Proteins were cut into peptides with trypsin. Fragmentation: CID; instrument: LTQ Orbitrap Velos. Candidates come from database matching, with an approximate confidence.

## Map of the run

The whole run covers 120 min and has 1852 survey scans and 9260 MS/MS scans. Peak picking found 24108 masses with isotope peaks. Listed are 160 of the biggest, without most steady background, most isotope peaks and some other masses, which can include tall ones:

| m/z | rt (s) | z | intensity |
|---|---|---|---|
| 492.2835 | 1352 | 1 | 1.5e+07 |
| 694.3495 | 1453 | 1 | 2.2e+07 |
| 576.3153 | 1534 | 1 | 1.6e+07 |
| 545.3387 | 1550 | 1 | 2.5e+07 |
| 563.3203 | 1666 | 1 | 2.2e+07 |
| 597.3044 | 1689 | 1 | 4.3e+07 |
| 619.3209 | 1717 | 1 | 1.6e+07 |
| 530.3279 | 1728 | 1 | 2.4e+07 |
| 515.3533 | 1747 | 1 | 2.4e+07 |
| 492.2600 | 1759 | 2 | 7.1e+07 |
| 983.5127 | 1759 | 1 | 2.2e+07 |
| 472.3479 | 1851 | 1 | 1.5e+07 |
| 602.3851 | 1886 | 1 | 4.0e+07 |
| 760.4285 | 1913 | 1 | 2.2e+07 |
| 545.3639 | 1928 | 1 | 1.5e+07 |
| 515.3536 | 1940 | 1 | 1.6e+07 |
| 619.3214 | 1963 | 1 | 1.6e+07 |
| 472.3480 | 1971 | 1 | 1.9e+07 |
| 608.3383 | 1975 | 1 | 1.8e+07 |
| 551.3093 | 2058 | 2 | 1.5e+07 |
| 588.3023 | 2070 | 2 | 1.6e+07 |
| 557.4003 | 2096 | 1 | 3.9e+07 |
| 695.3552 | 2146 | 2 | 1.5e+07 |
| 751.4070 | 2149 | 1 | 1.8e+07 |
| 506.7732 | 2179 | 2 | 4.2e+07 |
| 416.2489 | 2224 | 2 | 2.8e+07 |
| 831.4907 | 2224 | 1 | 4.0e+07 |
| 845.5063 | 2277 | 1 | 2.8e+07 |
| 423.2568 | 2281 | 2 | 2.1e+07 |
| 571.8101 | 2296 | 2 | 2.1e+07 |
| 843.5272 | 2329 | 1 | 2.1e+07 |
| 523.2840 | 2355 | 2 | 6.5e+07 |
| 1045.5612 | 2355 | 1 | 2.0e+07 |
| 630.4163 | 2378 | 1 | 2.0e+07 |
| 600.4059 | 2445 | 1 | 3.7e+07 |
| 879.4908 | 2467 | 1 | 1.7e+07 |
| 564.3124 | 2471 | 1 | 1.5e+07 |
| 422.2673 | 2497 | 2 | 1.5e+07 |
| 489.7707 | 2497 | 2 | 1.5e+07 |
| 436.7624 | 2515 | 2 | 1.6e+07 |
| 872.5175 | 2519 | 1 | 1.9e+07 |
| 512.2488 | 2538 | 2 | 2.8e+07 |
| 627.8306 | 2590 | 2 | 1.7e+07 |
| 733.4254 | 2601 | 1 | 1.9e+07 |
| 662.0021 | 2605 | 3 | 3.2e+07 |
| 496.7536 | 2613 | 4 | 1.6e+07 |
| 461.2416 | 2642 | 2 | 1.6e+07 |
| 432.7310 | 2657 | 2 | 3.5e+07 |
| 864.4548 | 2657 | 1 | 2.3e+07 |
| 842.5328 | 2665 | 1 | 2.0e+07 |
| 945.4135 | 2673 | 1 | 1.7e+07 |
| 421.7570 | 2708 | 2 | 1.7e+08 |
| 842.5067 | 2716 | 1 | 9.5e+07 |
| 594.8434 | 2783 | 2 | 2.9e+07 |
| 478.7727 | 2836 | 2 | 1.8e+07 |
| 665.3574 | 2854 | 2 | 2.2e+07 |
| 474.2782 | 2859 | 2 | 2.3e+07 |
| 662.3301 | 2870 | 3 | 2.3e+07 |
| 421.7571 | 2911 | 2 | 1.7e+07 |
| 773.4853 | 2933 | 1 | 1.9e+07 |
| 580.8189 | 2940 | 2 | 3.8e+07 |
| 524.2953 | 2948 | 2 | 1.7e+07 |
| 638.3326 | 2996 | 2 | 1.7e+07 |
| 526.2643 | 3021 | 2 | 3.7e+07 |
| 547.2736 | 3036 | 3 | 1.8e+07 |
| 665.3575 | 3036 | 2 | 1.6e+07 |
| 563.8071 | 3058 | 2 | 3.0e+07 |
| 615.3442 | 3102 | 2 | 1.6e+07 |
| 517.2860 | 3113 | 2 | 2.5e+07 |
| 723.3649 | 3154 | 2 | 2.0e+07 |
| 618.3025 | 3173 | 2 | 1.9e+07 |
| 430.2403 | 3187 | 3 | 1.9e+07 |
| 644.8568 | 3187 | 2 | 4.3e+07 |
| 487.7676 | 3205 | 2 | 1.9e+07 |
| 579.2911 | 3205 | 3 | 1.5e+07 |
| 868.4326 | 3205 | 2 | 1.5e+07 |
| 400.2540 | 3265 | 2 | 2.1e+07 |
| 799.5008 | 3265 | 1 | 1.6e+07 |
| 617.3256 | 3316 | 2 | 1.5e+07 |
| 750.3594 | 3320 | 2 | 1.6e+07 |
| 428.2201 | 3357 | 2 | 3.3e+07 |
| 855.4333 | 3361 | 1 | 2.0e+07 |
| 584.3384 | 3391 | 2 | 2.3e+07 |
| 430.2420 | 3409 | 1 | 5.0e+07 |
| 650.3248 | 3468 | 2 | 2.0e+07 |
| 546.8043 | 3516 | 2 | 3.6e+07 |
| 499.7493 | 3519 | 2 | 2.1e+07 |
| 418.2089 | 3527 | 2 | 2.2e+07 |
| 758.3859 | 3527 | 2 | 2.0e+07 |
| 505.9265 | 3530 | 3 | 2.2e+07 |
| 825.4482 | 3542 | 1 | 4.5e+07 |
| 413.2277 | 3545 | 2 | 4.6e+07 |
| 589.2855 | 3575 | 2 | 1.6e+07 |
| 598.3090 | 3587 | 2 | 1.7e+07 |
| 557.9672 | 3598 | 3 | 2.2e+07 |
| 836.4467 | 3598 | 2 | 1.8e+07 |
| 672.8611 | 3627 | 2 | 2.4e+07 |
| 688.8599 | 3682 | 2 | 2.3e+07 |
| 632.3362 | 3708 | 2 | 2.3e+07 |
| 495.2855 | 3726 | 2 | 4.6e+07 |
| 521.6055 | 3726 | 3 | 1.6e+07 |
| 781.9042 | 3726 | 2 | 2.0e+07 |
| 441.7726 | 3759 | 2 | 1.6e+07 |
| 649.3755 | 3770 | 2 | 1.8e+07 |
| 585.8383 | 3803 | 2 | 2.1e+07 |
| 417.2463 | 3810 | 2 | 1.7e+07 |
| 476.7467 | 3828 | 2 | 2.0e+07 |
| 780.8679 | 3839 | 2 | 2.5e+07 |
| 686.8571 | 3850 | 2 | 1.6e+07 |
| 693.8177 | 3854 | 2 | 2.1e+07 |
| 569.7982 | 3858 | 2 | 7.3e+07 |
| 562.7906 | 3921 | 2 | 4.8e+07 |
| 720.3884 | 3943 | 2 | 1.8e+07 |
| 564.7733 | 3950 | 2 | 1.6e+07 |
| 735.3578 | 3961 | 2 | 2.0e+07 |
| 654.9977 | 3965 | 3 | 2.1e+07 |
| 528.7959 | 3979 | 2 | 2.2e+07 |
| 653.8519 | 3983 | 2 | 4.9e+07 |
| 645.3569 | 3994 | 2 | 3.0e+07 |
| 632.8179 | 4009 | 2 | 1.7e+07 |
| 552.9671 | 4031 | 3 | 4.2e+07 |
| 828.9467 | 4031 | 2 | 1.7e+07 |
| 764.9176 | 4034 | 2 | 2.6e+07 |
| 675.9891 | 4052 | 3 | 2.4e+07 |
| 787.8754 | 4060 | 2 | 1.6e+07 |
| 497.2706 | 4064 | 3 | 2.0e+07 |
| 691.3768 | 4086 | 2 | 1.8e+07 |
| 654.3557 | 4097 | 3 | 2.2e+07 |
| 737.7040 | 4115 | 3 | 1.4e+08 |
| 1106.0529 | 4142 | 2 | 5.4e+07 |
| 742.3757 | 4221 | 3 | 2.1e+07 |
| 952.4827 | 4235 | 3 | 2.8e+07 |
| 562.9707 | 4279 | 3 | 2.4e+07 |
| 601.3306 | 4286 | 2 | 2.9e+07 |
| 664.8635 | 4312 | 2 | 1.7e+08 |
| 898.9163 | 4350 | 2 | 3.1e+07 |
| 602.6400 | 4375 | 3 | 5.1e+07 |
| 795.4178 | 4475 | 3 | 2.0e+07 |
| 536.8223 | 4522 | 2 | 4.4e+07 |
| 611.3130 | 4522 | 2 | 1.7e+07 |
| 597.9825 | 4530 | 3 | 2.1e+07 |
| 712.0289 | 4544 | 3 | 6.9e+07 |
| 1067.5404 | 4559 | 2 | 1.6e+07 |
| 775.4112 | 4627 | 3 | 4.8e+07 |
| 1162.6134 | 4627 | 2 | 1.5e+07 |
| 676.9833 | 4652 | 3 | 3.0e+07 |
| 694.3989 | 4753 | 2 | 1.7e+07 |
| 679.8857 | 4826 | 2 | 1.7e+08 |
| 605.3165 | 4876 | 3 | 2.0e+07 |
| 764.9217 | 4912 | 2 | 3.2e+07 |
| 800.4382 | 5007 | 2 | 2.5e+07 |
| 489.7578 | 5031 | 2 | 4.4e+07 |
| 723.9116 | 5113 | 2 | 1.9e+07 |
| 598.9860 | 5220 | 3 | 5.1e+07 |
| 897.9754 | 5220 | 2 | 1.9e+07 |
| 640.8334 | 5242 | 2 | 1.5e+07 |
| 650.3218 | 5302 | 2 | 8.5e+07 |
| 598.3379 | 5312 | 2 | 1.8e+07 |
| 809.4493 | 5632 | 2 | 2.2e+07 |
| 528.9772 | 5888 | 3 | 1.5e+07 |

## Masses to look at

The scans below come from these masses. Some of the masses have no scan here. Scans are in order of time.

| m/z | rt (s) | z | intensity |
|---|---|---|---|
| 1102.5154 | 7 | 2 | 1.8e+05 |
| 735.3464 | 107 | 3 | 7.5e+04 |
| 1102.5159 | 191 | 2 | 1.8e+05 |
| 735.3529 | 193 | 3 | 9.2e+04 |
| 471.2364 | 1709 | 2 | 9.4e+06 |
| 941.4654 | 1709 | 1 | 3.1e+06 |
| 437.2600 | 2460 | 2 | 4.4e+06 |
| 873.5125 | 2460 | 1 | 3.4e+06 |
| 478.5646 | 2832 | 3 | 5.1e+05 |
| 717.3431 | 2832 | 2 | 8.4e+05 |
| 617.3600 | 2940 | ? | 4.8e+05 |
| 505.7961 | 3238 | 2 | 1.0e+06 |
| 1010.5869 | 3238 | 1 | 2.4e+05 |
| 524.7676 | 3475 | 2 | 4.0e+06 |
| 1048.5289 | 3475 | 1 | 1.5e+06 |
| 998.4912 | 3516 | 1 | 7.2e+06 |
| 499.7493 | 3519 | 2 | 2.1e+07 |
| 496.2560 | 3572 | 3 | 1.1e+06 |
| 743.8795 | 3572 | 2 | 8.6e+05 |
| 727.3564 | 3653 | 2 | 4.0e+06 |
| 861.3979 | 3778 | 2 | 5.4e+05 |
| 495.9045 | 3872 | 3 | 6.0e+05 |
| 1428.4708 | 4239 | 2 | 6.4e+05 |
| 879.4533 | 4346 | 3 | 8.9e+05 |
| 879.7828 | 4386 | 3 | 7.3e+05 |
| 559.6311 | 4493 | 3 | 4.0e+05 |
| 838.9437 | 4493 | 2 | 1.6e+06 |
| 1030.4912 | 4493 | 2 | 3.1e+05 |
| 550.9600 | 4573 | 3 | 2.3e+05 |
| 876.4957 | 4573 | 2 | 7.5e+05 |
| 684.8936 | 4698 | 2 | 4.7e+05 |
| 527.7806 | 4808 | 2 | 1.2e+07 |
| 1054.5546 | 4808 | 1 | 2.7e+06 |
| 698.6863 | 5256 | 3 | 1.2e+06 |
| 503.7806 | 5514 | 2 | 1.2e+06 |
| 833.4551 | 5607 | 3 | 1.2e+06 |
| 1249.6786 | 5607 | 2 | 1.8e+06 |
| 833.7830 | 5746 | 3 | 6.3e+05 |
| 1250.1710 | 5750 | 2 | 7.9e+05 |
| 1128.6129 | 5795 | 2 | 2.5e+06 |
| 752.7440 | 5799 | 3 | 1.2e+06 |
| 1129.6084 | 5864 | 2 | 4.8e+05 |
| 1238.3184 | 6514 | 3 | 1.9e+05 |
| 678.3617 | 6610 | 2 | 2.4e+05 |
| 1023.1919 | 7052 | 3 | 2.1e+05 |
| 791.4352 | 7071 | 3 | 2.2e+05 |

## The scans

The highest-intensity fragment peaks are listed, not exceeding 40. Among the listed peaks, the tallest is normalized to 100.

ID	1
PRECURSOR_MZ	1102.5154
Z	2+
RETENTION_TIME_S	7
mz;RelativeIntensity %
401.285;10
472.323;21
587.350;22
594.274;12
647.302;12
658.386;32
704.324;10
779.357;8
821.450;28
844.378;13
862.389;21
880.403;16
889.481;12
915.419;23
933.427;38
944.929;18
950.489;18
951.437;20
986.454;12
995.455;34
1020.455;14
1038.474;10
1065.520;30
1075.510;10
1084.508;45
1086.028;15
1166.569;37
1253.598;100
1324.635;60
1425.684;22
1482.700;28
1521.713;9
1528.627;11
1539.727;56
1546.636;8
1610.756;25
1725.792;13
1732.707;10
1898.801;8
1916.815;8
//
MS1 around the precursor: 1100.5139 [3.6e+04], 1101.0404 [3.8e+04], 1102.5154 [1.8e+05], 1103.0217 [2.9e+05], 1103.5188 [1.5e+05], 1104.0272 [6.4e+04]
Peptide candidates:
1) TLTYDAGGTASTDEYADAIIR, 99%
Interpreted peaks: y11 at 1253.598, y12 at 1324.635, y15 at 1539.727, b10-H2O at 933.427, y10 at 1166.569, y19++ at 995.455, y6 at 658.386, y9 at 1065.520, y7 at 821.450, y14 at 1482.700, y16 at 1610.756, y5 at 587.350, y13 at 1425.684, b9-H2O at 862.389, y4 at 472.323, b10 at 951.437, y18++ at 944.929, y8 at 950.489, b9 at 880.403, b11-H2O at 1020.455, y17 at 1725.792, b5 at 594.274, b6-H2O at 647.302, y19-H2O++ at 986.454, b15-H2O at 1528.627, b17 at 1732.707, b7-H2O at 704.324, y3 at 401.285, b11 at 1038.474, y15-H2O at 1521.713, b8 at 779.357

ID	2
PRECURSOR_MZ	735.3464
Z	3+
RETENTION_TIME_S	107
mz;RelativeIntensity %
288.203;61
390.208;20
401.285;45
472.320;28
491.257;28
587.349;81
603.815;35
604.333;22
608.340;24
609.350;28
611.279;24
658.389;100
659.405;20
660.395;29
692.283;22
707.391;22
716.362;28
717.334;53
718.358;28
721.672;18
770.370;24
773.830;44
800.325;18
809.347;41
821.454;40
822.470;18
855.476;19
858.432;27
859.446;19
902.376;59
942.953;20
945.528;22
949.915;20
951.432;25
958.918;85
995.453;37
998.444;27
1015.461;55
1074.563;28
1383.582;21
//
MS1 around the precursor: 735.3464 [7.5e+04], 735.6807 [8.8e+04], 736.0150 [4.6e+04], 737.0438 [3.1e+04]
Same neutral mass as scan 1, in a different charge state, but 2 min later. Recurring here: scan 1's b10, y3, y4, y5, y6, y7 and y19++.
Peptide candidates:
1) TLTYDAGGTASTDEYADAIIR, 90%
Interpreted peaks: y6 at 658.389, y5 at 587.349, y2 at 288.203, y3 at 401.285, y7 at 821.454, y19++ at 995.453, y4 at 472.320, b10 at 951.432, y15++ at 770.370, b14 at 1383.582

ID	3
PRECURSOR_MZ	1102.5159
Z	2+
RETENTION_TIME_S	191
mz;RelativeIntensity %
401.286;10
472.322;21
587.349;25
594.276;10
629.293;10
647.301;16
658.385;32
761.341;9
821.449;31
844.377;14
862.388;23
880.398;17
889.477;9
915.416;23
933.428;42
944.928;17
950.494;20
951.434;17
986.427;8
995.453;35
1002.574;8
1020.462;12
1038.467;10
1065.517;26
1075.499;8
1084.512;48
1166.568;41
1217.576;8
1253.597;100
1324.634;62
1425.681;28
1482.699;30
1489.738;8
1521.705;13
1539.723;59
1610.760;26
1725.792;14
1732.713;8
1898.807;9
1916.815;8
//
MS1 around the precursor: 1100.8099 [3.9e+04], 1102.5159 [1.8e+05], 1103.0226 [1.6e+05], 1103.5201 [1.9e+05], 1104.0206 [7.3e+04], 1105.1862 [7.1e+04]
The same neutral mass as scan 2, in a different charge state. The peaks in common include scan 2's b10, y3, y4, y5, y6, y7 and y19++.
Peptide candidates:
1) TLTYDAGGTASTDEYADAIIR, 99%
Interpreted peaks: y11 at 1253.597, y12 at 1324.634, y15 at 1539.723, b10-H2O at 933.428, y10 at 1166.568, y19++ at 995.453, y6 at 658.385, y7 at 821.449, y14 at 1482.699, y13 at 1425.681, y9 at 1065.517, y16 at 1610.760, y5 at 587.349, b9-H2O at 862.388, y4 at 472.322, y8 at 950.494, b10 at 951.434, y18++ at 944.928, b9 at 880.398, b6-H2O at 647.301, y17 at 1725.792, y15-H2O at 1521.705, b11-H2O at 1020.462, b5 at 594.276, b11 at 1038.467, y3 at 401.286, b19-H2O at 1898.807, b8-H2O at 761.341, b17 at 1732.713

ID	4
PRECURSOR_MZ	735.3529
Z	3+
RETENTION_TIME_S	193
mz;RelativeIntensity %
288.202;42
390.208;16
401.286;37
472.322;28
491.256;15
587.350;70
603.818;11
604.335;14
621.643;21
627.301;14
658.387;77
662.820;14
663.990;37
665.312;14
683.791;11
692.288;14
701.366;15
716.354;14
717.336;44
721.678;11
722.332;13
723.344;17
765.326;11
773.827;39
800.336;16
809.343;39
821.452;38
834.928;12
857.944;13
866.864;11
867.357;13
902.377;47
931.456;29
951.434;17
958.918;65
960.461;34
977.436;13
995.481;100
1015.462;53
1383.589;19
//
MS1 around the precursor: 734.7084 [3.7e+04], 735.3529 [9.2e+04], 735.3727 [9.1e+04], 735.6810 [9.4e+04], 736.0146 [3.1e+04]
Same precursor as scan 2. Recurring here: that scan's b10, b14, y2, y3, y4, y5, y6 and y7.
Peptide candidates:
1) TLTYDAGGTASTDEYADAIIR, 90%
Interpreted peaks: y6 at 658.387, y5 at 587.350, y2 at 288.202, y7 at 821.452, y3 at 401.286, y4 at 472.322, b14 at 1383.589, b10 at 951.434, y11++ at 627.301, b6 at 665.312, y12++ at 662.820, b7 at 722.332

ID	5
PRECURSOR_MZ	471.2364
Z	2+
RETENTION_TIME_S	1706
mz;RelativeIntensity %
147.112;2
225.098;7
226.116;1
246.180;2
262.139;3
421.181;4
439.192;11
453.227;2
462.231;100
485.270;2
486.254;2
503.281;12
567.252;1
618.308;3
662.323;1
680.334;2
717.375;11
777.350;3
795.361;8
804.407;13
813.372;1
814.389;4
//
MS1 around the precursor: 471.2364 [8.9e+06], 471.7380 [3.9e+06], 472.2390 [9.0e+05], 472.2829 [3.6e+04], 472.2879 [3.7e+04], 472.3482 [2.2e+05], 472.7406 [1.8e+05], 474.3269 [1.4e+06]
Peptide candidates:
1) HSVDQLDK, 99%
Interpreted peaks: prec-H2O++ at 462.231, y7 at 804.407, y4 at 503.281, b4 at 439.192, y6 at 717.375, b7 at 795.361, b2 at 225.098, b4-H2O at 421.181, y2 at 262.139, b7-H2O at 777.350, y5 at 618.308, b6 at 680.334, y4-H2O at 485.270, y4-NH3 at 486.254, y1 at 147.112, b6-H2O at 662.323, b5 at 567.252

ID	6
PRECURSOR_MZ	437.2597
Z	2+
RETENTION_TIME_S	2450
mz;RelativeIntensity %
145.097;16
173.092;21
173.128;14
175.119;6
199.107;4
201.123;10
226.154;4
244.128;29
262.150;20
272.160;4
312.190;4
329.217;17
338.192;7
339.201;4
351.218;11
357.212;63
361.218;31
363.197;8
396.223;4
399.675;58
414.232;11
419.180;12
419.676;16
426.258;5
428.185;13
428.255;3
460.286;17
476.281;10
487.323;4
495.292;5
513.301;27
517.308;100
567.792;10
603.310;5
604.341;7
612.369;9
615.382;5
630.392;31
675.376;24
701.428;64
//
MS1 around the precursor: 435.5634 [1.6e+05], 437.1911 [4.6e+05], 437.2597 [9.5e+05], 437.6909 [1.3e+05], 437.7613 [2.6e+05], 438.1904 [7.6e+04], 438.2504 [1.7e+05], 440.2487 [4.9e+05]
Peptide candidates:
1) TAALGVVSR, 99%
Interpreted peaks: y5 at 517.308, y7 at 701.428, b4 at 357.212, y6 at 630.392, y3 at 361.218, b3 at 244.128, b6 at 513.301, b2 at 173.092, y2 at 262.150, y4 at 460.286, a4 at 329.217, a2 at 145.097, b5 at 414.232, y7++ at 351.218, b7 at 612.369, y1 at 175.119, b6-H2O at 495.292, b5-H2O at 396.223, b4-H2O at 339.201, prec-H2O++ at 428.255

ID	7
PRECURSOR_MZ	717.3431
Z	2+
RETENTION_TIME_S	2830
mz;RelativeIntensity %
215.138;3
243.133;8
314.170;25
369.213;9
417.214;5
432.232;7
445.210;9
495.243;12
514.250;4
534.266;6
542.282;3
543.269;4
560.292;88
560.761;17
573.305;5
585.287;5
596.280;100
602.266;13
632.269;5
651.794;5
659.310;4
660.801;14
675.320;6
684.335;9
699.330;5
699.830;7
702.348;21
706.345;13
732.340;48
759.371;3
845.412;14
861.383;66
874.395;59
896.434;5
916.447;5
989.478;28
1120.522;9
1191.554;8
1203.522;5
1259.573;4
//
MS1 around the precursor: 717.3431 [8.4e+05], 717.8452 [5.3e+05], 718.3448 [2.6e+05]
Peptide candidates:
1) IEAMKEGDQWAR, 99%
Interpreted peaks: y10++ at 596.280, y4 at 560.292, y7 at 861.383, b8 at 874.395, y6 at 732.340, y8 at 989.478, b3 at 314.170, b6 at 702.348, y9++ at 560.761, y11++ at 660.801, y8++ at 495.243, b6-H2O at 684.335, b4 at 445.210, y9 at 1120.522, b2 at 243.133, y10 at 1191.554, y3 at 432.232, y5 at 675.320, b5 at 573.305, y11-H2O++ at 651.794, a4 at 417.214, y4-NH3 at 543.269, b11 at 1259.573, a2 at 215.138, y4-H2O at 542.282, b7 at 759.371

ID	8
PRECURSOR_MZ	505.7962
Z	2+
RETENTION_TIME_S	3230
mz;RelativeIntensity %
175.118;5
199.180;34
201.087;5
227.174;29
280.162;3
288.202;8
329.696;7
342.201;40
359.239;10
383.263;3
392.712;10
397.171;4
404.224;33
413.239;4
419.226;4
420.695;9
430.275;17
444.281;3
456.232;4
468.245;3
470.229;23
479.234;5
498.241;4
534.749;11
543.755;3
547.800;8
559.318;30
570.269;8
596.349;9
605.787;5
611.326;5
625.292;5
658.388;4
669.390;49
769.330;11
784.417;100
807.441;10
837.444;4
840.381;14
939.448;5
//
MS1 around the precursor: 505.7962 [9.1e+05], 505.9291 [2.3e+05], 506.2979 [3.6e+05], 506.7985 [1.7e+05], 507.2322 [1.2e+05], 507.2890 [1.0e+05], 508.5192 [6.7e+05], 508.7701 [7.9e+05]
Peptide candidates:
1) LLDPQSPLK, 90%
Interpreted peaks: y7 at 784.417, y6 at 669.390, b3 at 342.201, a2 at 199.180, b2 at 227.174, y7++ at 392.712, y4 at 444.281

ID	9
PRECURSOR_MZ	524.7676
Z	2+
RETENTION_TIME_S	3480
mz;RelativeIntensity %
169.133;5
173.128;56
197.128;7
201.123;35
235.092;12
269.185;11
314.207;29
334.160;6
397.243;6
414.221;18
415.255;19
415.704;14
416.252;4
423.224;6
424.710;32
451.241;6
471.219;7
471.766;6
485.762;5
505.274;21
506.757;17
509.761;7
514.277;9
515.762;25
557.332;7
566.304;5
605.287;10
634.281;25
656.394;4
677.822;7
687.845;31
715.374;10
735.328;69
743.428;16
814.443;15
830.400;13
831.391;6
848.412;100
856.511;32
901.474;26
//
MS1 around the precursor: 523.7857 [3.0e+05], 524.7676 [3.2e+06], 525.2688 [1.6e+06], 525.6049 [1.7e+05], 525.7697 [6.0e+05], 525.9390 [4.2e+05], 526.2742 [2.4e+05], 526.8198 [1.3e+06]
Peptide candidates:
1) SLLTYHVSE, 99%
Interpreted peaks: y7 at 848.412, y6 at 735.328, a2 at 173.128, b2 at 201.123, y7++ at 424.710, b3 at 314.207, b8 at 901.474, y5 at 634.281, prec-H2O++ at 515.762, b4 at 415.255, b7 at 814.443, y7-H2O++ at 415.704, y7-H2O at 830.400, y2 at 235.092, b6 at 715.374, y4 at 471.219, b4-H2O at 397.243, y3 at 334.160, b8++ at 451.241

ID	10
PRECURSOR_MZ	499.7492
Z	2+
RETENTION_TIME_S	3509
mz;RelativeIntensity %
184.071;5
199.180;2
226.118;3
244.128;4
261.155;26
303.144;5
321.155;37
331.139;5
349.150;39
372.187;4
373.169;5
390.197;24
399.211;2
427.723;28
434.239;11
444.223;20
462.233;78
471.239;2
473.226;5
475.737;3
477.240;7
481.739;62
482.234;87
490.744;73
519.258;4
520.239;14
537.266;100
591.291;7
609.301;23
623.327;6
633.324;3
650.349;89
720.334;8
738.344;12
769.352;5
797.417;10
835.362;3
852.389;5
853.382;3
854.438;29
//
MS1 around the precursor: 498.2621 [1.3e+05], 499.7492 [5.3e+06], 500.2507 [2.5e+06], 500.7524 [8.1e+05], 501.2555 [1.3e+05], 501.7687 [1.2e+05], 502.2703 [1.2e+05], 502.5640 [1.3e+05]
Peptide candidates:
1) GSGFIFENK, 99%
Interpreted peaks: y4 at 537.266, y5 at 650.349, b5 at 462.233, prec-H2O++ at 490.744, b4 at 349.150, a4 at 321.155, y7 at 854.438, y7++ at 427.723, y2 at 261.155, y3 at 390.197, b6 at 609.301, b5-H2O at 444.223, y4-NH3 at 520.239, b7 at 738.344, a5 at 434.239, y6 at 797.417, b7-H2O at 720.334, b6-H2O at 591.291, y3-NH3 at 373.169, b8 at 852.389, b4-H2O at 331.139, b3-H2O at 184.071, y3-H2O at 372.187, y2-NH3 at 244.128, y4-H2O at 519.258, b8-NH3 at 835.362, y5-NH3 at 633.324, y8++ at 471.239, y6++ at 399.211

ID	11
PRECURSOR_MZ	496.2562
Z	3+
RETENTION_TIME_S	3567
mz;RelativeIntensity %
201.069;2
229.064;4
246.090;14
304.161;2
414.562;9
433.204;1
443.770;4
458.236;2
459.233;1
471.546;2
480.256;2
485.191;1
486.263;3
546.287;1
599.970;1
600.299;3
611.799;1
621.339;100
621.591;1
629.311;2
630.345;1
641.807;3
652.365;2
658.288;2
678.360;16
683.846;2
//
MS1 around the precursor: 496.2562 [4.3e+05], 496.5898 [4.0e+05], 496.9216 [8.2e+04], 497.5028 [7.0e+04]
Peptide candidates:
1) MNPEELKVLEER, 99%
Interpreted peaks: y10++ at 621.339, y11++ at 678.360, b2 at 246.090, y10+++ at 414.562, y7++ at 443.770, b2-NH3 at 229.064, y2 at 304.161, y3 at 433.204, y4 at 546.287

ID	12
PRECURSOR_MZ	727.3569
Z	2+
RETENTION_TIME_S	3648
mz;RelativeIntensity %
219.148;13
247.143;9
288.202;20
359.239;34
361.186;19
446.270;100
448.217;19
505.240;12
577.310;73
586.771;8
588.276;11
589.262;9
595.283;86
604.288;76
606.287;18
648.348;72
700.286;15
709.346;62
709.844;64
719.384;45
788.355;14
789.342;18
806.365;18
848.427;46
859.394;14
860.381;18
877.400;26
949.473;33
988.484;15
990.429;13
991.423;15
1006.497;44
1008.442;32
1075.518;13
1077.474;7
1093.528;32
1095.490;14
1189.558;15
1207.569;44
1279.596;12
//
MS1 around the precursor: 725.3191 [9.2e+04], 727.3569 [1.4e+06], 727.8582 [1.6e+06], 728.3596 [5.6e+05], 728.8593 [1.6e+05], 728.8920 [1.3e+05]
Peptide candidates:
1) FVNSGTEAAMSALR, 99%
Interpreted peaks: y4 at 446.270, y12-H2O++ at 595.283, y12++ at 604.288, y5 at 577.310, y6 at 648.348, y8 at 848.427, y7 at 719.384, y12 at 1207.569, y10 at 1006.497, y3 at 359.239, y9 at 949.473, y11 at 1093.528, b10 at 1008.442, b9 at 877.400, y2 at 288.202, b4 at 448.217, b3 at 361.186, b6 at 606.287, b9-NH3 at 860.381, b8 at 806.365, b8-NH3 at 789.342, b10-NH3 at 991.423, y12-H2O at 1189.558, y10-H2O at 988.484, b8-H2O at 788.355, b9-H2O at 859.394, b10-H2O at 990.429, y11-H2O at 1075.518, a2 at 219.148, b13 at 1279.596, b5 at 505.240, b6-H2O at 588.276, b2 at 247.143, b6-NH3 at 589.262

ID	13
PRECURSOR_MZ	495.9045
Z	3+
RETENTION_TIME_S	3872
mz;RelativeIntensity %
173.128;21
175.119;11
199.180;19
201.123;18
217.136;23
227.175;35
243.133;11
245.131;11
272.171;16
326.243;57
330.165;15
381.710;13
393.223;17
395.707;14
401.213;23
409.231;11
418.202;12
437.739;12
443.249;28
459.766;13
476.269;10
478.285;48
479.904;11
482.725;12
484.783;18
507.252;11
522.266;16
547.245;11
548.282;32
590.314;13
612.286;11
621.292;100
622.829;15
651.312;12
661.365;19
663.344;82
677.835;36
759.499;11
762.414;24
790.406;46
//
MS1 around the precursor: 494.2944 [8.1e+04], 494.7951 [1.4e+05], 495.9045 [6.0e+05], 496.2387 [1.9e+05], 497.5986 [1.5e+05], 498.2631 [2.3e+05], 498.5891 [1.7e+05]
Peptide candidates:
1) MIEKDFAEEFAR, 99%
Interpreted peaks: y10++ at 621.292, y11++ at 677.835, a2 at 217.136, y3 at 393.223, y4 at 522.266, y5 at 651.312, b7++ at 418.202, b8++ at 482.725, b9++ at 547.245, b2 at 245.131, y10-H2O++ at 612.286, y1 at 175.119

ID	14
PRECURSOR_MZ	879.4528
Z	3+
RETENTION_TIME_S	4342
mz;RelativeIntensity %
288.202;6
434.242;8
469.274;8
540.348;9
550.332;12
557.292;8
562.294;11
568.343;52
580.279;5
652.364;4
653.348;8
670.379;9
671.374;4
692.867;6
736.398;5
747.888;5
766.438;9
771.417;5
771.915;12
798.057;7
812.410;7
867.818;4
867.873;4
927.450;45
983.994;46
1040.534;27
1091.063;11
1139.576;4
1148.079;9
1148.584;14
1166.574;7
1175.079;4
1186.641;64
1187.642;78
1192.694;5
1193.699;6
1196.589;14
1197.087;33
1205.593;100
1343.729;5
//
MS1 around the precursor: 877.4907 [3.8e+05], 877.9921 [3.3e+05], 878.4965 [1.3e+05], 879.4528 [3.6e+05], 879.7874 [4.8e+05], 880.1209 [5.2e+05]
Peptide candidates:
1) LIDNTLITEEAEQEGLPNRPDIR, 90%
Interpreted peaks: y21++ at 1205.593, y17++ at 983.994, y16++ at 927.450, y21-NH3++ at 1197.087, y18++ at 1040.534, y20++ isotope at 1148.584, y19++ at 1091.063, y20++ at 1148.079, b7-NH3 at 766.438, b6 at 670.379, b5 at 557.292, b6-NH3 at 653.348, y7++ at 434.242, y14++ at 812.410, b21-NH3++ at 1166.574, y2 at 288.202, y13++ at 747.888, int. PNRPD at 580.279, y20-NH3++ at 1139.576, b6-H2O at 652.364, b21++ at 1175.079

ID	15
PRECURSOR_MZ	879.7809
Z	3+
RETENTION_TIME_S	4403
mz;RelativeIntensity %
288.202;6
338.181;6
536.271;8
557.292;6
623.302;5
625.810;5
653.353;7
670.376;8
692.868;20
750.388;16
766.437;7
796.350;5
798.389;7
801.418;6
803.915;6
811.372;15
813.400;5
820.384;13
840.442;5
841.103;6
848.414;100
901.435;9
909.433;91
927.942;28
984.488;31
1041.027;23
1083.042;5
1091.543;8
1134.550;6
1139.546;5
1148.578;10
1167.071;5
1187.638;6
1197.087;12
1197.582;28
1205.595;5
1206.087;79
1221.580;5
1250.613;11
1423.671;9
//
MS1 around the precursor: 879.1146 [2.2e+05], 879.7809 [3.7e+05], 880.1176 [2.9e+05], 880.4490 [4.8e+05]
Peptide candidates:
1) LIDNTLITEEAEQ(+0.98)EGLPNRPDIR, 45%
2) LIDNTLITEEAEQEGLPN(+0.98)RPDIR, 35%
3) another sequence or form, 20%
The site of the modification is ambiguous.
Interpreted peaks (top candidate): y21++ at 1206.087, y17++ at 984.488, y16++ at 927.942, y21-NH3++ at 1197.582, y18++ at 1041.027, y21-H2O++ at 1197.087, y20++ at 1148.578, b6 at 670.376, y19++ at 1091.543, b7-NH3 at 766.437, b6-NH3 at 653.353, b5 at 557.292, y2 at 288.202, y19-NH3++ at 1083.042, b21-NH3++ at 1167.071

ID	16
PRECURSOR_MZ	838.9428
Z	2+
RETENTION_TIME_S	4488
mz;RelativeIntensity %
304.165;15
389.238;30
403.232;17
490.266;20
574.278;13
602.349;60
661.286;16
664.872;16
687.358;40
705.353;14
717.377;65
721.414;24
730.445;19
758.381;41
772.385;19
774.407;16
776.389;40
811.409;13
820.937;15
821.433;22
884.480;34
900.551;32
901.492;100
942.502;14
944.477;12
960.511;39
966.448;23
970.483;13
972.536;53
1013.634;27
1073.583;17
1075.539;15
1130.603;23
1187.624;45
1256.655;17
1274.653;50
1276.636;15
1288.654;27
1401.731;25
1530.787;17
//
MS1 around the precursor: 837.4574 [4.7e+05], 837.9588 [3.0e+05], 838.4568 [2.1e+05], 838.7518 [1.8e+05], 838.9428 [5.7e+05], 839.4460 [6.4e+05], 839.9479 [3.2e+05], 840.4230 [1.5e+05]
Peptide candidates:
1) GFVVSGGTAALDNVIEK, 99%
Interpreted peaks: y8 at 901.492, y6 at 717.377, y5 at 602.349, y9 at 972.536, y13 at 1274.653, y12 at 1187.624, b9-H2O at 758.381, y14++ at 687.358, b9 at 776.389, b11 at 960.511, y3 at 389.238, b14 at 1288.654, b15 at 1401.731, y11 at 1130.603, b5 at 490.266, y13-H2O at 1256.655, y10 at 1073.583, b16 at 1530.787, b4 at 403.232, b3 at 304.165, b12 at 1075.539, b11-H2O at 942.502, b8 at 705.353

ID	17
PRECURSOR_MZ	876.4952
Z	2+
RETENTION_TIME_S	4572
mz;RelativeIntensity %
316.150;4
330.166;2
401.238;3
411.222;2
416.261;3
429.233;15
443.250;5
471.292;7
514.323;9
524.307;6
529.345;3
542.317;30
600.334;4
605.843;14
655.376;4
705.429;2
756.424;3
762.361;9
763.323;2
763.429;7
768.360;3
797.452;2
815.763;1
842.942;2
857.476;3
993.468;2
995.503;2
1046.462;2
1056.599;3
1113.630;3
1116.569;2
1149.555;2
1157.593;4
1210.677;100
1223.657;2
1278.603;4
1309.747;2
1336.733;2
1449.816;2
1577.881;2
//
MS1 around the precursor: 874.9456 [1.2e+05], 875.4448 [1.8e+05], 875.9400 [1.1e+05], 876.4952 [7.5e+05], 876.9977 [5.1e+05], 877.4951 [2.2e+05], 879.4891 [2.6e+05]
Peptide candidates:
1) IITDVPGPESTLLLQR, 99%
Interpreted peaks: y11 at 1210.677, b5 at 542.317, int. ITDV at 429.233, y11++ at 605.843, a5 at 514.323, b5-H2O at 524.307, b4 at 443.250, y12++ at 655.376, int. TDV at 316.150, y10 at 1113.630, y4 at 529.345, y3 at 416.261, y9 at 1056.599, b13 at 1336.733, b12 at 1223.657, y12 at 1309.747, b14 at 1449.816, int. ITD at 330.166, b15 at 1577.881

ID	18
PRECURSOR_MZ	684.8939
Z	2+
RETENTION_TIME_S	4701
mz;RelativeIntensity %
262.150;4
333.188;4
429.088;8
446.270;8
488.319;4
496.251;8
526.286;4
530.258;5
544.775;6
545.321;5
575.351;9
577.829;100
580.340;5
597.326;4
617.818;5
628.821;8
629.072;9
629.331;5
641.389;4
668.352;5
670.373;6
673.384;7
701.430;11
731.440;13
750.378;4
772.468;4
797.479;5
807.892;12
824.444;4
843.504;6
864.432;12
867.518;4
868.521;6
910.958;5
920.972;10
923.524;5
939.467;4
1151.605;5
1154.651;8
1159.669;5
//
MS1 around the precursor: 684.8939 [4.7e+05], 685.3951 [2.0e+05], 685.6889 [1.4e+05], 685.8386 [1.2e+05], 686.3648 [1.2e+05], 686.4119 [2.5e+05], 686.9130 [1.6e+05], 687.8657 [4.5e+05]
Peptide candidates:
1) TLPDVAAGVVALSR, 99%
Interpreted peaks: y12++ at 577.829, y7 at 701.430, y12 at 1154.651, y4 at 446.270, y9 at 843.504, b7 at 668.352, b10 at 923.524, y8 at 772.468, b9 at 824.444, y2 at 262.150, b5 at 526.286, b6 at 597.326

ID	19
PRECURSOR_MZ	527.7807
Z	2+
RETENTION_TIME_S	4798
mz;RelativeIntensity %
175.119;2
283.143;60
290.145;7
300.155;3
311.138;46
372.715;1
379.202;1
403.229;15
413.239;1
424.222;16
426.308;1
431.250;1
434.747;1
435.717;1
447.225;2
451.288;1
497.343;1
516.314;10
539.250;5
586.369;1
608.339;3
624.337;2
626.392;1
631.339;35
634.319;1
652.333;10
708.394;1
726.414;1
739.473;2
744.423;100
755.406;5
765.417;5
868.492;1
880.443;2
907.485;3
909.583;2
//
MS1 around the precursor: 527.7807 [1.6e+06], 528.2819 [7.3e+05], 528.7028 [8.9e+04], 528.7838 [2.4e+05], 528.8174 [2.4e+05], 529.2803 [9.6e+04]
Peptide candidates:
1) FYLDLIDR, 99%
Interpreted peaks: y6 at 744.423, a2 at 283.143, b2 at 311.138, y5 at 631.339, b3 at 424.222, y3 at 403.229, b5 at 652.333, y4 at 516.314, y2 at 290.145, b4 at 539.250, b6 at 765.417, y7 at 907.485, b7 at 880.443, y1 at 175.119, a5 at 624.337, y6++ at 372.715, y6-H2O at 726.414, b5-H2O at 634.319

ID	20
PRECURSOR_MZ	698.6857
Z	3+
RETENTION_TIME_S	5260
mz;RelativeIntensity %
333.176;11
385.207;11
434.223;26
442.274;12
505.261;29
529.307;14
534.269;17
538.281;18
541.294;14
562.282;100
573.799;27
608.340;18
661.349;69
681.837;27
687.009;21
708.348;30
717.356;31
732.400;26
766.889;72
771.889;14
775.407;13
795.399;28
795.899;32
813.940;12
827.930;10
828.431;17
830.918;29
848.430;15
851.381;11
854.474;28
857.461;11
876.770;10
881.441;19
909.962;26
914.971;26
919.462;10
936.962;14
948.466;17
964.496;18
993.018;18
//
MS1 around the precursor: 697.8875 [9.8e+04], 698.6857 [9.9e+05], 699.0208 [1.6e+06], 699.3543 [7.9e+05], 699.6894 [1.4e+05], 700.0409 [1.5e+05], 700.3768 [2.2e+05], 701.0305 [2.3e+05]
Peptide candidates: unknown

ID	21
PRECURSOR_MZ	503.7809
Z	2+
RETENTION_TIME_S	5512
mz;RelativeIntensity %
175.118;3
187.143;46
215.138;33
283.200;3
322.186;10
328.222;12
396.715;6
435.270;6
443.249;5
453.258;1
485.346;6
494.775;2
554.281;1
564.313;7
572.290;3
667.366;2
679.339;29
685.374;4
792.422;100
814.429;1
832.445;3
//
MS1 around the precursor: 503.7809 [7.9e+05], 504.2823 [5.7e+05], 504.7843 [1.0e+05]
Peptide candidates:
1) LLSEELFR, 80%
2) another sequence or form, 20%
Interpreted peaks: y2 at 322.186, y4 at 564.313, y3 at 435.270, b4 at 443.249, b6 at 685.374, b5 at 572.290, b7 at 832.445, y1 at 175.118, b6-H2O at 667.366, prec-H2O++ at 494.775, b5-H2O at 554.281, b7-H2O at 814.429

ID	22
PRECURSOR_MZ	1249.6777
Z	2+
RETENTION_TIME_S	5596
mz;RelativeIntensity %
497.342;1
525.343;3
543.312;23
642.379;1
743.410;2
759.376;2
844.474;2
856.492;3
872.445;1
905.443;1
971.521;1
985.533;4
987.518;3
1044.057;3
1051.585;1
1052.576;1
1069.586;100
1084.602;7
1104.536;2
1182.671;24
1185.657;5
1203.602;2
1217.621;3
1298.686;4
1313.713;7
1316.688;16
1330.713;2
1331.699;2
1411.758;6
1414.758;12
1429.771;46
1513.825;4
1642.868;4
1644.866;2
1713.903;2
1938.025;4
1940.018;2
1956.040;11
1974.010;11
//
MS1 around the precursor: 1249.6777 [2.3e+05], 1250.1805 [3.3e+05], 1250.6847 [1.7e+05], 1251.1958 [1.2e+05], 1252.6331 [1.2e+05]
Peptide candidates:
1) AAGLVLPYAEVTMIPQTTVPLEGK, 99%
Interpreted peaks: y10 at 1069.586, b14 at 1429.771, y11 at 1182.671, y5 at 543.312, b13 at 1316.688, y13 at 1414.758, b19 at 1956.040, y18 at 1974.010, b11 at 1084.602, y12 at 1313.713, b14-H2O at 1411.758, b12 at 1185.657, b13-H2O at 1298.686, b19-H2O at 1938.025, b10 at 985.533, y14 at 1513.825, y15 at 1642.868, y19++ at 1044.057, b6 at 525.343, y18++ at 987.518, b9 at 856.492, y16 at 1713.903, y8 at 844.474, y10-H2O at 1051.585, a6 at 497.342, y6 at 642.379

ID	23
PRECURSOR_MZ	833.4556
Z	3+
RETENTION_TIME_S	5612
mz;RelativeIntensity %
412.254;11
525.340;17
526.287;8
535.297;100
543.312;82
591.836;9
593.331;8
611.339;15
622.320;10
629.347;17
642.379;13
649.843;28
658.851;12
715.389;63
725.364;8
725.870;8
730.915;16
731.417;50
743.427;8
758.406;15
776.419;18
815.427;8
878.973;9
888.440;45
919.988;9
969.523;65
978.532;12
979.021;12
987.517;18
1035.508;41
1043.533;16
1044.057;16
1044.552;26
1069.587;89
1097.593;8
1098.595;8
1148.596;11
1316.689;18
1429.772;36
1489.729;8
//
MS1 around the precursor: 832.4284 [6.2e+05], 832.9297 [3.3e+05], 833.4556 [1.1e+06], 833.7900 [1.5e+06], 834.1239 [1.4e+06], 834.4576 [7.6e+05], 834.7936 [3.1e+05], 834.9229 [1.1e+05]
Same neutral mass as scan 22, at another charge and at about the same time. Recurring here: that scan's b6, b13, b14, y5, y6, y10, y18++ and y19++.
Peptide candidates:
1) AAGLVLPYAEVTMIPQTTVPLEGK, 90%
Interpreted peaks: y10++ at 535.297, y10 at 1069.587, y5 at 543.312, b14 at 1429.772, y19++ isotope at 1044.552, b13 at 1316.689, y18++ at 987.517, b6 at 525.340, y19++ at 1044.057, y6 at 642.379, b5 at 412.254, y11++ at 591.836, y7 at 743.427, y5-NH3 at 526.287

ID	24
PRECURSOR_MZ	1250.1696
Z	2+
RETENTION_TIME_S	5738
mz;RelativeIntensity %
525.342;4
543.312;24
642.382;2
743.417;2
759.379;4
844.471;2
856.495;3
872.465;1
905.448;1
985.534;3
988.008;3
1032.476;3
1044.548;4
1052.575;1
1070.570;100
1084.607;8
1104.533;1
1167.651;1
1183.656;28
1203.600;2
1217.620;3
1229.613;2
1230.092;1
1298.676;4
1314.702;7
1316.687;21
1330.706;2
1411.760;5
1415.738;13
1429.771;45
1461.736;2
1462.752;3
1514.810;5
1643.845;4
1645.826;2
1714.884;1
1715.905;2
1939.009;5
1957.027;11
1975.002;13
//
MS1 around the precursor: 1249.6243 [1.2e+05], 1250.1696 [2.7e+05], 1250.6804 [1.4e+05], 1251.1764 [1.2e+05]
Relative to scan 23, this peptide measures about 0.98 Da heavier. Shared peaks include scan 23's b6, b13, b14, y5 and y6. Moved by the same mass, divided by the ion's charge: scan 23's y10 to 1070.570, y18++ to 988.008, y19++ to 1044.548.
Peptide candidates:
1) AAGLVLPYAEVTMIPQ(+0.98)TTVPLEGK, 95%
Interpreted peaks: y10 at 1070.570, b14 at 1429.771, y11 at 1183.656, y5 at 543.312, b13 at 1316.687, y13 at 1415.738, y18 at 1975.002, b19 at 1957.027, b11 at 1084.607, y12 at 1314.702, b19-H2O at 1939.009, b14-H2O at 1411.760, y14 at 1514.810, y19++ at 1044.548, b13-H2O at 1298.676, y15 at 1643.845, b6 at 525.342, b10 at 985.534, b9 at 856.495, y18++ at 988.008, y8 at 844.471, y6 at 642.382, b12-H2O at 1167.651, y16 at 1714.884

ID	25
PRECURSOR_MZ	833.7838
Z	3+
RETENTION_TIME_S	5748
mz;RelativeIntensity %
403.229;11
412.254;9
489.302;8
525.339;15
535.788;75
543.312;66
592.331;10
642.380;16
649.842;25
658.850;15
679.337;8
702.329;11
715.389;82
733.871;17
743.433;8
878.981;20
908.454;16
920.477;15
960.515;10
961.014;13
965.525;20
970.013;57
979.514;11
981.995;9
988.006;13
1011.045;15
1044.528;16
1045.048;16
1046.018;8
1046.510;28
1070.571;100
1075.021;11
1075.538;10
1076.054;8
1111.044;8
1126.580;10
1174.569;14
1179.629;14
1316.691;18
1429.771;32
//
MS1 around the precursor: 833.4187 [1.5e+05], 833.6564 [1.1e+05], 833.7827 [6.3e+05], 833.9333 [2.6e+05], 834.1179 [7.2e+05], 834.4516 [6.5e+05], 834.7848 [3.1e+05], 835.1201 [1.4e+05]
Same neutral mass as scan 24, in a different charge state and at about the same time. Recurring here: scan 24's b6, b13, b14, y5, y6, y10 and y18++.
Peptide candidates:
1) AAGLVLPYAEVTMIPQ(+0.98)TTVPLEGK, 85%
2) another sequence or form, 15%
Interpreted peaks: y10 at 1070.571, y10++ at 535.788, y5 at 543.312, b14 at 1429.771, b13 at 1316.691, y6 at 642.380, b6 at 525.339, y18++ at 988.006, y11++ at 592.331, b5 at 412.254, y7 at 743.433

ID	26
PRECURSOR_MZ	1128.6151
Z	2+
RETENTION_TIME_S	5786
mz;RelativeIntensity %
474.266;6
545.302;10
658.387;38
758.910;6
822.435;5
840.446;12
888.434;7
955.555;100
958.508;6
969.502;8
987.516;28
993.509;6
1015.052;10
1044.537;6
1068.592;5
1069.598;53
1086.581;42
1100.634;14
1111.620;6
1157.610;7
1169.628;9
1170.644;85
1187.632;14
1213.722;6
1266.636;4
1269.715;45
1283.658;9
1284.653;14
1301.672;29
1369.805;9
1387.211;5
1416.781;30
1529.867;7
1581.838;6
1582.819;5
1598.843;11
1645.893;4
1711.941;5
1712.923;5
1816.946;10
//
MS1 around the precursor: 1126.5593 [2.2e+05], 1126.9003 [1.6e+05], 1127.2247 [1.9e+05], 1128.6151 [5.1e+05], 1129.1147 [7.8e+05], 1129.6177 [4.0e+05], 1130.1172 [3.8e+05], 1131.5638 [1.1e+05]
Peptide candidates:
1) VQLVGDDLFVTNPSILAEGIR, 99%
Interpreted peaks: y9 at 955.555, y11 at 1170.644, y10 at 1069.598, y12 at 1269.715, b10 at 1086.581, y6 at 658.387, y13 at 1416.781, b12 at 1301.672, b9 at 987.516, b12-NH3 at 1284.653, b11 at 1187.632, b8 at 840.446, b15 at 1598.843, y5 at 545.302, y19++ at 1015.052, y17 at 1816.946, b12-H2O at 1283.658, b11-H2O at 1169.628, b9-H2O at 969.502, y14 at 1529.867, y18++ at 958.508, y4 at 474.266, b8-H2O at 822.435

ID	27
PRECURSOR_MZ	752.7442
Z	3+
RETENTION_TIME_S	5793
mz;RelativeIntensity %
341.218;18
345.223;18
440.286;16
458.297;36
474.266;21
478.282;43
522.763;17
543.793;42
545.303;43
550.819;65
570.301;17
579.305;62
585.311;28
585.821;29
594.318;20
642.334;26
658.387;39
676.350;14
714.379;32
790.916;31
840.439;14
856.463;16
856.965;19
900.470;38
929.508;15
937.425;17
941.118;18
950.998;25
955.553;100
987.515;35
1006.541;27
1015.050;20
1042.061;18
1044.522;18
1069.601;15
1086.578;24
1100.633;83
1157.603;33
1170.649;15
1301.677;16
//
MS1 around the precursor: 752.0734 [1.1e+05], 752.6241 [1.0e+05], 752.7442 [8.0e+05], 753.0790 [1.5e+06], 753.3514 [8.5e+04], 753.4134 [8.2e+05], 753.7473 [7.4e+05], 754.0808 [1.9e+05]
The same neutral mass as scan 26, at another charge and at about the same time. Shared peaks include scan 26's b12, y4, y5, y6, y9, y10, y11 and y19++.
Peptide candidates:
1) VQLVGDDLFVTNPSILAEGIR, 99%
Interpreted peaks: y9 at 955.553, y5 at 545.303, y9++ at 478.282, y6 at 658.387, y17-NH3++ at 900.470, b9 at 987.515, y11++ at 585.821, y19-NH3++ at 1006.541, b10 at 1086.578, y4 at 474.266, b6-H2O at 594.318, y19++ at 1015.050, y3 at 345.223, b3 at 341.218, b12 at 1301.677, b4 at 440.286, y11 at 1170.649, y10 at 1069.601, b8 at 840.439

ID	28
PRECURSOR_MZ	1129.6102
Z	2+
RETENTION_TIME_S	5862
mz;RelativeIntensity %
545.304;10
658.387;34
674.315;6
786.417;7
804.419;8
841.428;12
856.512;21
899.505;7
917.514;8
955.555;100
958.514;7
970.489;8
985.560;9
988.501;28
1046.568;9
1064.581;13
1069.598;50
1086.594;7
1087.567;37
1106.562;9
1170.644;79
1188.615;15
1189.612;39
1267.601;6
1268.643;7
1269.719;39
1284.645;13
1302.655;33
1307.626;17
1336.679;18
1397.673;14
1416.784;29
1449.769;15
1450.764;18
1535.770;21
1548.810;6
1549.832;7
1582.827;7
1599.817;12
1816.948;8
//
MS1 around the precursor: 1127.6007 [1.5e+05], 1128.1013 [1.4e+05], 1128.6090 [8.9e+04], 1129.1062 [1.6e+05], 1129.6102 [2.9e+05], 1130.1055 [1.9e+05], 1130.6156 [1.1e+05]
Peptide candidates:
1) VQ(+0.98)LVGDDLFVTNPSILAEGIR at M+1, 90%
Interpreted peaks: y9 at 955.555, y11 at 1170.644, y10 at 1069.598, y12 at 1269.719, b11 isotope at 1189.612, b10 at 1087.567, y6 at 658.387, b12 at 1302.655, y13 at 1416.784, b9 at 988.501, b11 at 1188.615, b12-H2O at 1284.645, b8 at 841.428, b15 at 1599.817, y5 at 545.304, y17 at 1816.948, b9-H2O at 970.489, y18++ at 958.514

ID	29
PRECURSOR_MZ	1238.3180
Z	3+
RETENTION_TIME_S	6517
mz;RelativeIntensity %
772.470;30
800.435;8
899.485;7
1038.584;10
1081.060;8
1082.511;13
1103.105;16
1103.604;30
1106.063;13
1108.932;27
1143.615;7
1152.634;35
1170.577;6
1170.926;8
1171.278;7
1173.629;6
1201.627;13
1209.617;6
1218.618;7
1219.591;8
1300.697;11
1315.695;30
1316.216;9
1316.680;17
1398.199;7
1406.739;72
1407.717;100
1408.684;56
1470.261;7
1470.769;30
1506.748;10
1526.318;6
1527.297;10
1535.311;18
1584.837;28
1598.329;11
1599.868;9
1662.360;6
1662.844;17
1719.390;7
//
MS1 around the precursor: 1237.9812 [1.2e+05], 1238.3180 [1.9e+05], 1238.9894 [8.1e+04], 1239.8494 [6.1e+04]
Peptide candidates:
1) ISADGVVEKPDVVGAIFGQTEGLLGEELDLRDLQK at M+2, 90%
Interpreted peaks: y26++ at 1406.739, y6 at 772.470, y27++ at 1470.769, y11 at 1315.695, y29++ at 1584.837, y28++ at 1535.311, y22++ at 1201.627, y24++ at 1300.697, y19++ at 1081.060, b9 at 899.485, b25-NH3++ at 1218.618, b29++ at 1470.261, y28-H2O++ at 1526.318, b32++ at 1662.360

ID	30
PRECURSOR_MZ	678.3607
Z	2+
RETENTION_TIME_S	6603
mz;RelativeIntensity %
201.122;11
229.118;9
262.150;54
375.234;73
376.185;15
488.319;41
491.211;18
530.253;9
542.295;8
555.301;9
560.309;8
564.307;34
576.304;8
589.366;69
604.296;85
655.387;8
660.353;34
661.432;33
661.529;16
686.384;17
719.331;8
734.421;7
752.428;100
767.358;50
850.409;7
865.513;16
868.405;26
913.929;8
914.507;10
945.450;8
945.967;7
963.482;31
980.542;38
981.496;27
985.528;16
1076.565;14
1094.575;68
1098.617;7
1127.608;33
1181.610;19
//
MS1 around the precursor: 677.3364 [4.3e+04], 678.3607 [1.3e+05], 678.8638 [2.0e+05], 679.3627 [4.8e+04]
Peptide candidates:
1) DLFDLYTILSR, 99%
Interpreted peaks: y6 at 752.428, b5 at 604.296, y3 at 375.234, y5 at 589.366, b9 at 1094.575, y2 at 262.150, b6 at 767.358, y4 at 488.319, y8 at 980.542, y9++ at 564.307, y9 at 1127.608, b8-H2O at 963.482, b8 at 981.496, b7 at 868.405, b10 at 1181.610, b4 at 491.211, y7 at 865.513, b3 at 376.185, b9-H2O at 1076.565, a2 at 201.122, b2 at 229.118, y9-H2O++ at 555.301, a5 at 576.304, y6-H2O at 734.421

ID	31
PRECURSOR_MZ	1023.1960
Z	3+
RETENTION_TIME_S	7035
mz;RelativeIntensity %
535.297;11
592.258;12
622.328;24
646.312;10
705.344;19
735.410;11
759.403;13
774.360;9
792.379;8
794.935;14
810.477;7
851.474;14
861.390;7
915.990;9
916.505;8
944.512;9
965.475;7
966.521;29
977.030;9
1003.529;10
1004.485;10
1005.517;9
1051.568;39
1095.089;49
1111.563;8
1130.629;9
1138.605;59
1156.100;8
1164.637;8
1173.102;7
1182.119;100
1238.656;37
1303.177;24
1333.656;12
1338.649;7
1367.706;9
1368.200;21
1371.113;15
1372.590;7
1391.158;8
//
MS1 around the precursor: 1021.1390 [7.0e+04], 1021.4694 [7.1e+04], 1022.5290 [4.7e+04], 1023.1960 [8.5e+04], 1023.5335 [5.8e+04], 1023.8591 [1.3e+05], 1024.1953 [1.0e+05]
Peptide candidates:
1) IGYEELSSSAVTELPYILENIVKENEK, 90%
Interpreted peaks: y21++ at 1182.119, y20++ at 1138.605, y19++ at 1095.089, y18++ at 1051.568, y22++ at 1238.656, y16++ at 966.521, y23++ at 1303.177, y24++ isotope at 1368.200, b6 at 705.344, y13++ at 794.935, y14++ at 851.474, b5 at 592.258, y15++ at 915.990, y24++ at 1367.706, b7-H2O at 774.360, b7 at 792.379, b8-H2O at 861.390, y21-H2O++ at 1173.102

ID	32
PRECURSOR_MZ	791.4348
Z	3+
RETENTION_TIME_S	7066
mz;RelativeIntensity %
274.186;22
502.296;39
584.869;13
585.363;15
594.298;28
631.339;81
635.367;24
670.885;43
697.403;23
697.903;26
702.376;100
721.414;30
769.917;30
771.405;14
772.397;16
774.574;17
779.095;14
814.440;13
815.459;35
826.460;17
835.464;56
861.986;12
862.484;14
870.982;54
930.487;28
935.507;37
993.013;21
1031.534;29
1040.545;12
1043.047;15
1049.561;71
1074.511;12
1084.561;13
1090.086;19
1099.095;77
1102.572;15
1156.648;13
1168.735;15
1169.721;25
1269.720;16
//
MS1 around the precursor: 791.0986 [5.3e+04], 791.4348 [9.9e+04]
Peptide candidates:
1) IEEILSKTELLATDIAEDLVR at M+1, 99%
Interpreted peaks: y6 at 702.376, y5 at 631.339, b20++ at 1099.095, b19++ at 1049.561, b15++ at 835.464, b16++ at 870.982, b12++ at 670.885, y4 at 502.296, b17++ at 935.507, y7 at 815.459, b13++ at 721.414, b14-H2O++ at 769.917, y9 at 1031.534, y8 at 930.487, b11++ at 635.367, y2 at 274.186, b18++ at 993.013, b20-H2O++ at 1090.086, b15-H2O++ at 826.460, b11 at 1269.720, y10 at 1102.572, y14-NH3++ at 771.405, b10 at 1156.648, y10-H2O at 1084.561, b19-H2O++ at 1040.545

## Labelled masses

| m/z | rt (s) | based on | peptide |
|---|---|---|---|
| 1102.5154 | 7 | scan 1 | TLTYDAGGTASTDEYADAIIR |
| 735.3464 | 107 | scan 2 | TLTYDAGGTASTDEYADAIIR |
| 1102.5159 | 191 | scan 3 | TLTYDAGGTASTDEYADAIIR |
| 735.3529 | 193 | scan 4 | TLTYDAGGTASTDEYADAIIR |
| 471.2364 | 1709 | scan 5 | HSVDQLDK |
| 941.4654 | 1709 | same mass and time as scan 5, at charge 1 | HSVDQLDK |
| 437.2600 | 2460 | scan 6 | TAALGVVSR |
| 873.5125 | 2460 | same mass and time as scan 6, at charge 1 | TAALGVVSR |
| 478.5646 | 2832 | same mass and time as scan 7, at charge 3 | IEAMKEGDQWAR |
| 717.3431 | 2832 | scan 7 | IEAMKEGDQWAR |
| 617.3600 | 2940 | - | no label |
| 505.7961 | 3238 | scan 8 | LLDPQSPLK |
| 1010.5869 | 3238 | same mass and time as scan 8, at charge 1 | LLDPQSPLK |
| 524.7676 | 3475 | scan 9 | SLLTYHVSE |
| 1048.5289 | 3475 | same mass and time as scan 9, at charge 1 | SLLTYHVSE |
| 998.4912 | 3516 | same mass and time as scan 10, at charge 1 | GSGFIFENK |
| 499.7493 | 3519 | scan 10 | GSGFIFENK |
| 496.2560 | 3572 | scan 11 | MNPEELKVLEER |
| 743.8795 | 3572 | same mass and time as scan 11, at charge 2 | MNPEELKVLEER |
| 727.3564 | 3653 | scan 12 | FVNSGTEAAMSALR |
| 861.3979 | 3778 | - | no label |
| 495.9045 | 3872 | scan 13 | MIEKDFAEEFAR |
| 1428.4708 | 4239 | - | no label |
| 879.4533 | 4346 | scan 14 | LIDNTLITEEAEQEGLPNRPDIR |
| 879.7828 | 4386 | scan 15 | LIDNTLITEEAEQ(+0.98)EGLPNRPDIR (only a guess) |
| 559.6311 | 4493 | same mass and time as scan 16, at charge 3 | GFVVSGGTAALDNVIEK |
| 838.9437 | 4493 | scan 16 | GFVVSGGTAALDNVIEK |
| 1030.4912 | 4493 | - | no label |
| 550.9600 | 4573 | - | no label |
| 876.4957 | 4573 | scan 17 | IITDVPGPESTLLLQR |
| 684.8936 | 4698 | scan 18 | TLPDVAAGVVALSR |
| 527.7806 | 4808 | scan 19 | FYLDLIDR |
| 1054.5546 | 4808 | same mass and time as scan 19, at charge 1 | FYLDLIDR |
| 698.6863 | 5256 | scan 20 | no label |
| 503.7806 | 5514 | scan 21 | LLSEELFR (uncertain) |
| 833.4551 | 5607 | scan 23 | AAGLVLPYAEVTMIPQTTVPLEGK |
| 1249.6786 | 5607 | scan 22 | AAGLVLPYAEVTMIPQTTVPLEGK |
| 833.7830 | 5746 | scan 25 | AAGLVLPYAEVTMIPQ(+0.98)TTVPLEGK |
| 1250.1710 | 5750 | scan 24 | AAGLVLPYAEVTMIPQ(+0.98)TTVPLEGK |
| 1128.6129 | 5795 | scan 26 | VQLVGDDLFVTNPSILAEGIR |
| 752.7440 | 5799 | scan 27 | VQLVGDDLFVTNPSILAEGIR |
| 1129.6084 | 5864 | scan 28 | VQ(+0.98)LVGDDLFVTNPSILAEGIR at M+1 |
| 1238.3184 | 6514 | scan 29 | ISADGVVEKPDVVGAIFGQTEGLLGEELDLRDLQK at M+2 |
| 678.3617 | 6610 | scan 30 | DLFDLYTILSR |
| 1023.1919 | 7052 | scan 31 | IGYEELSSSAVTELPYILENIVKENEK |
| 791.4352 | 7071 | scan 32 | IEEILSKTELLATDIAEDLVR at M+1 |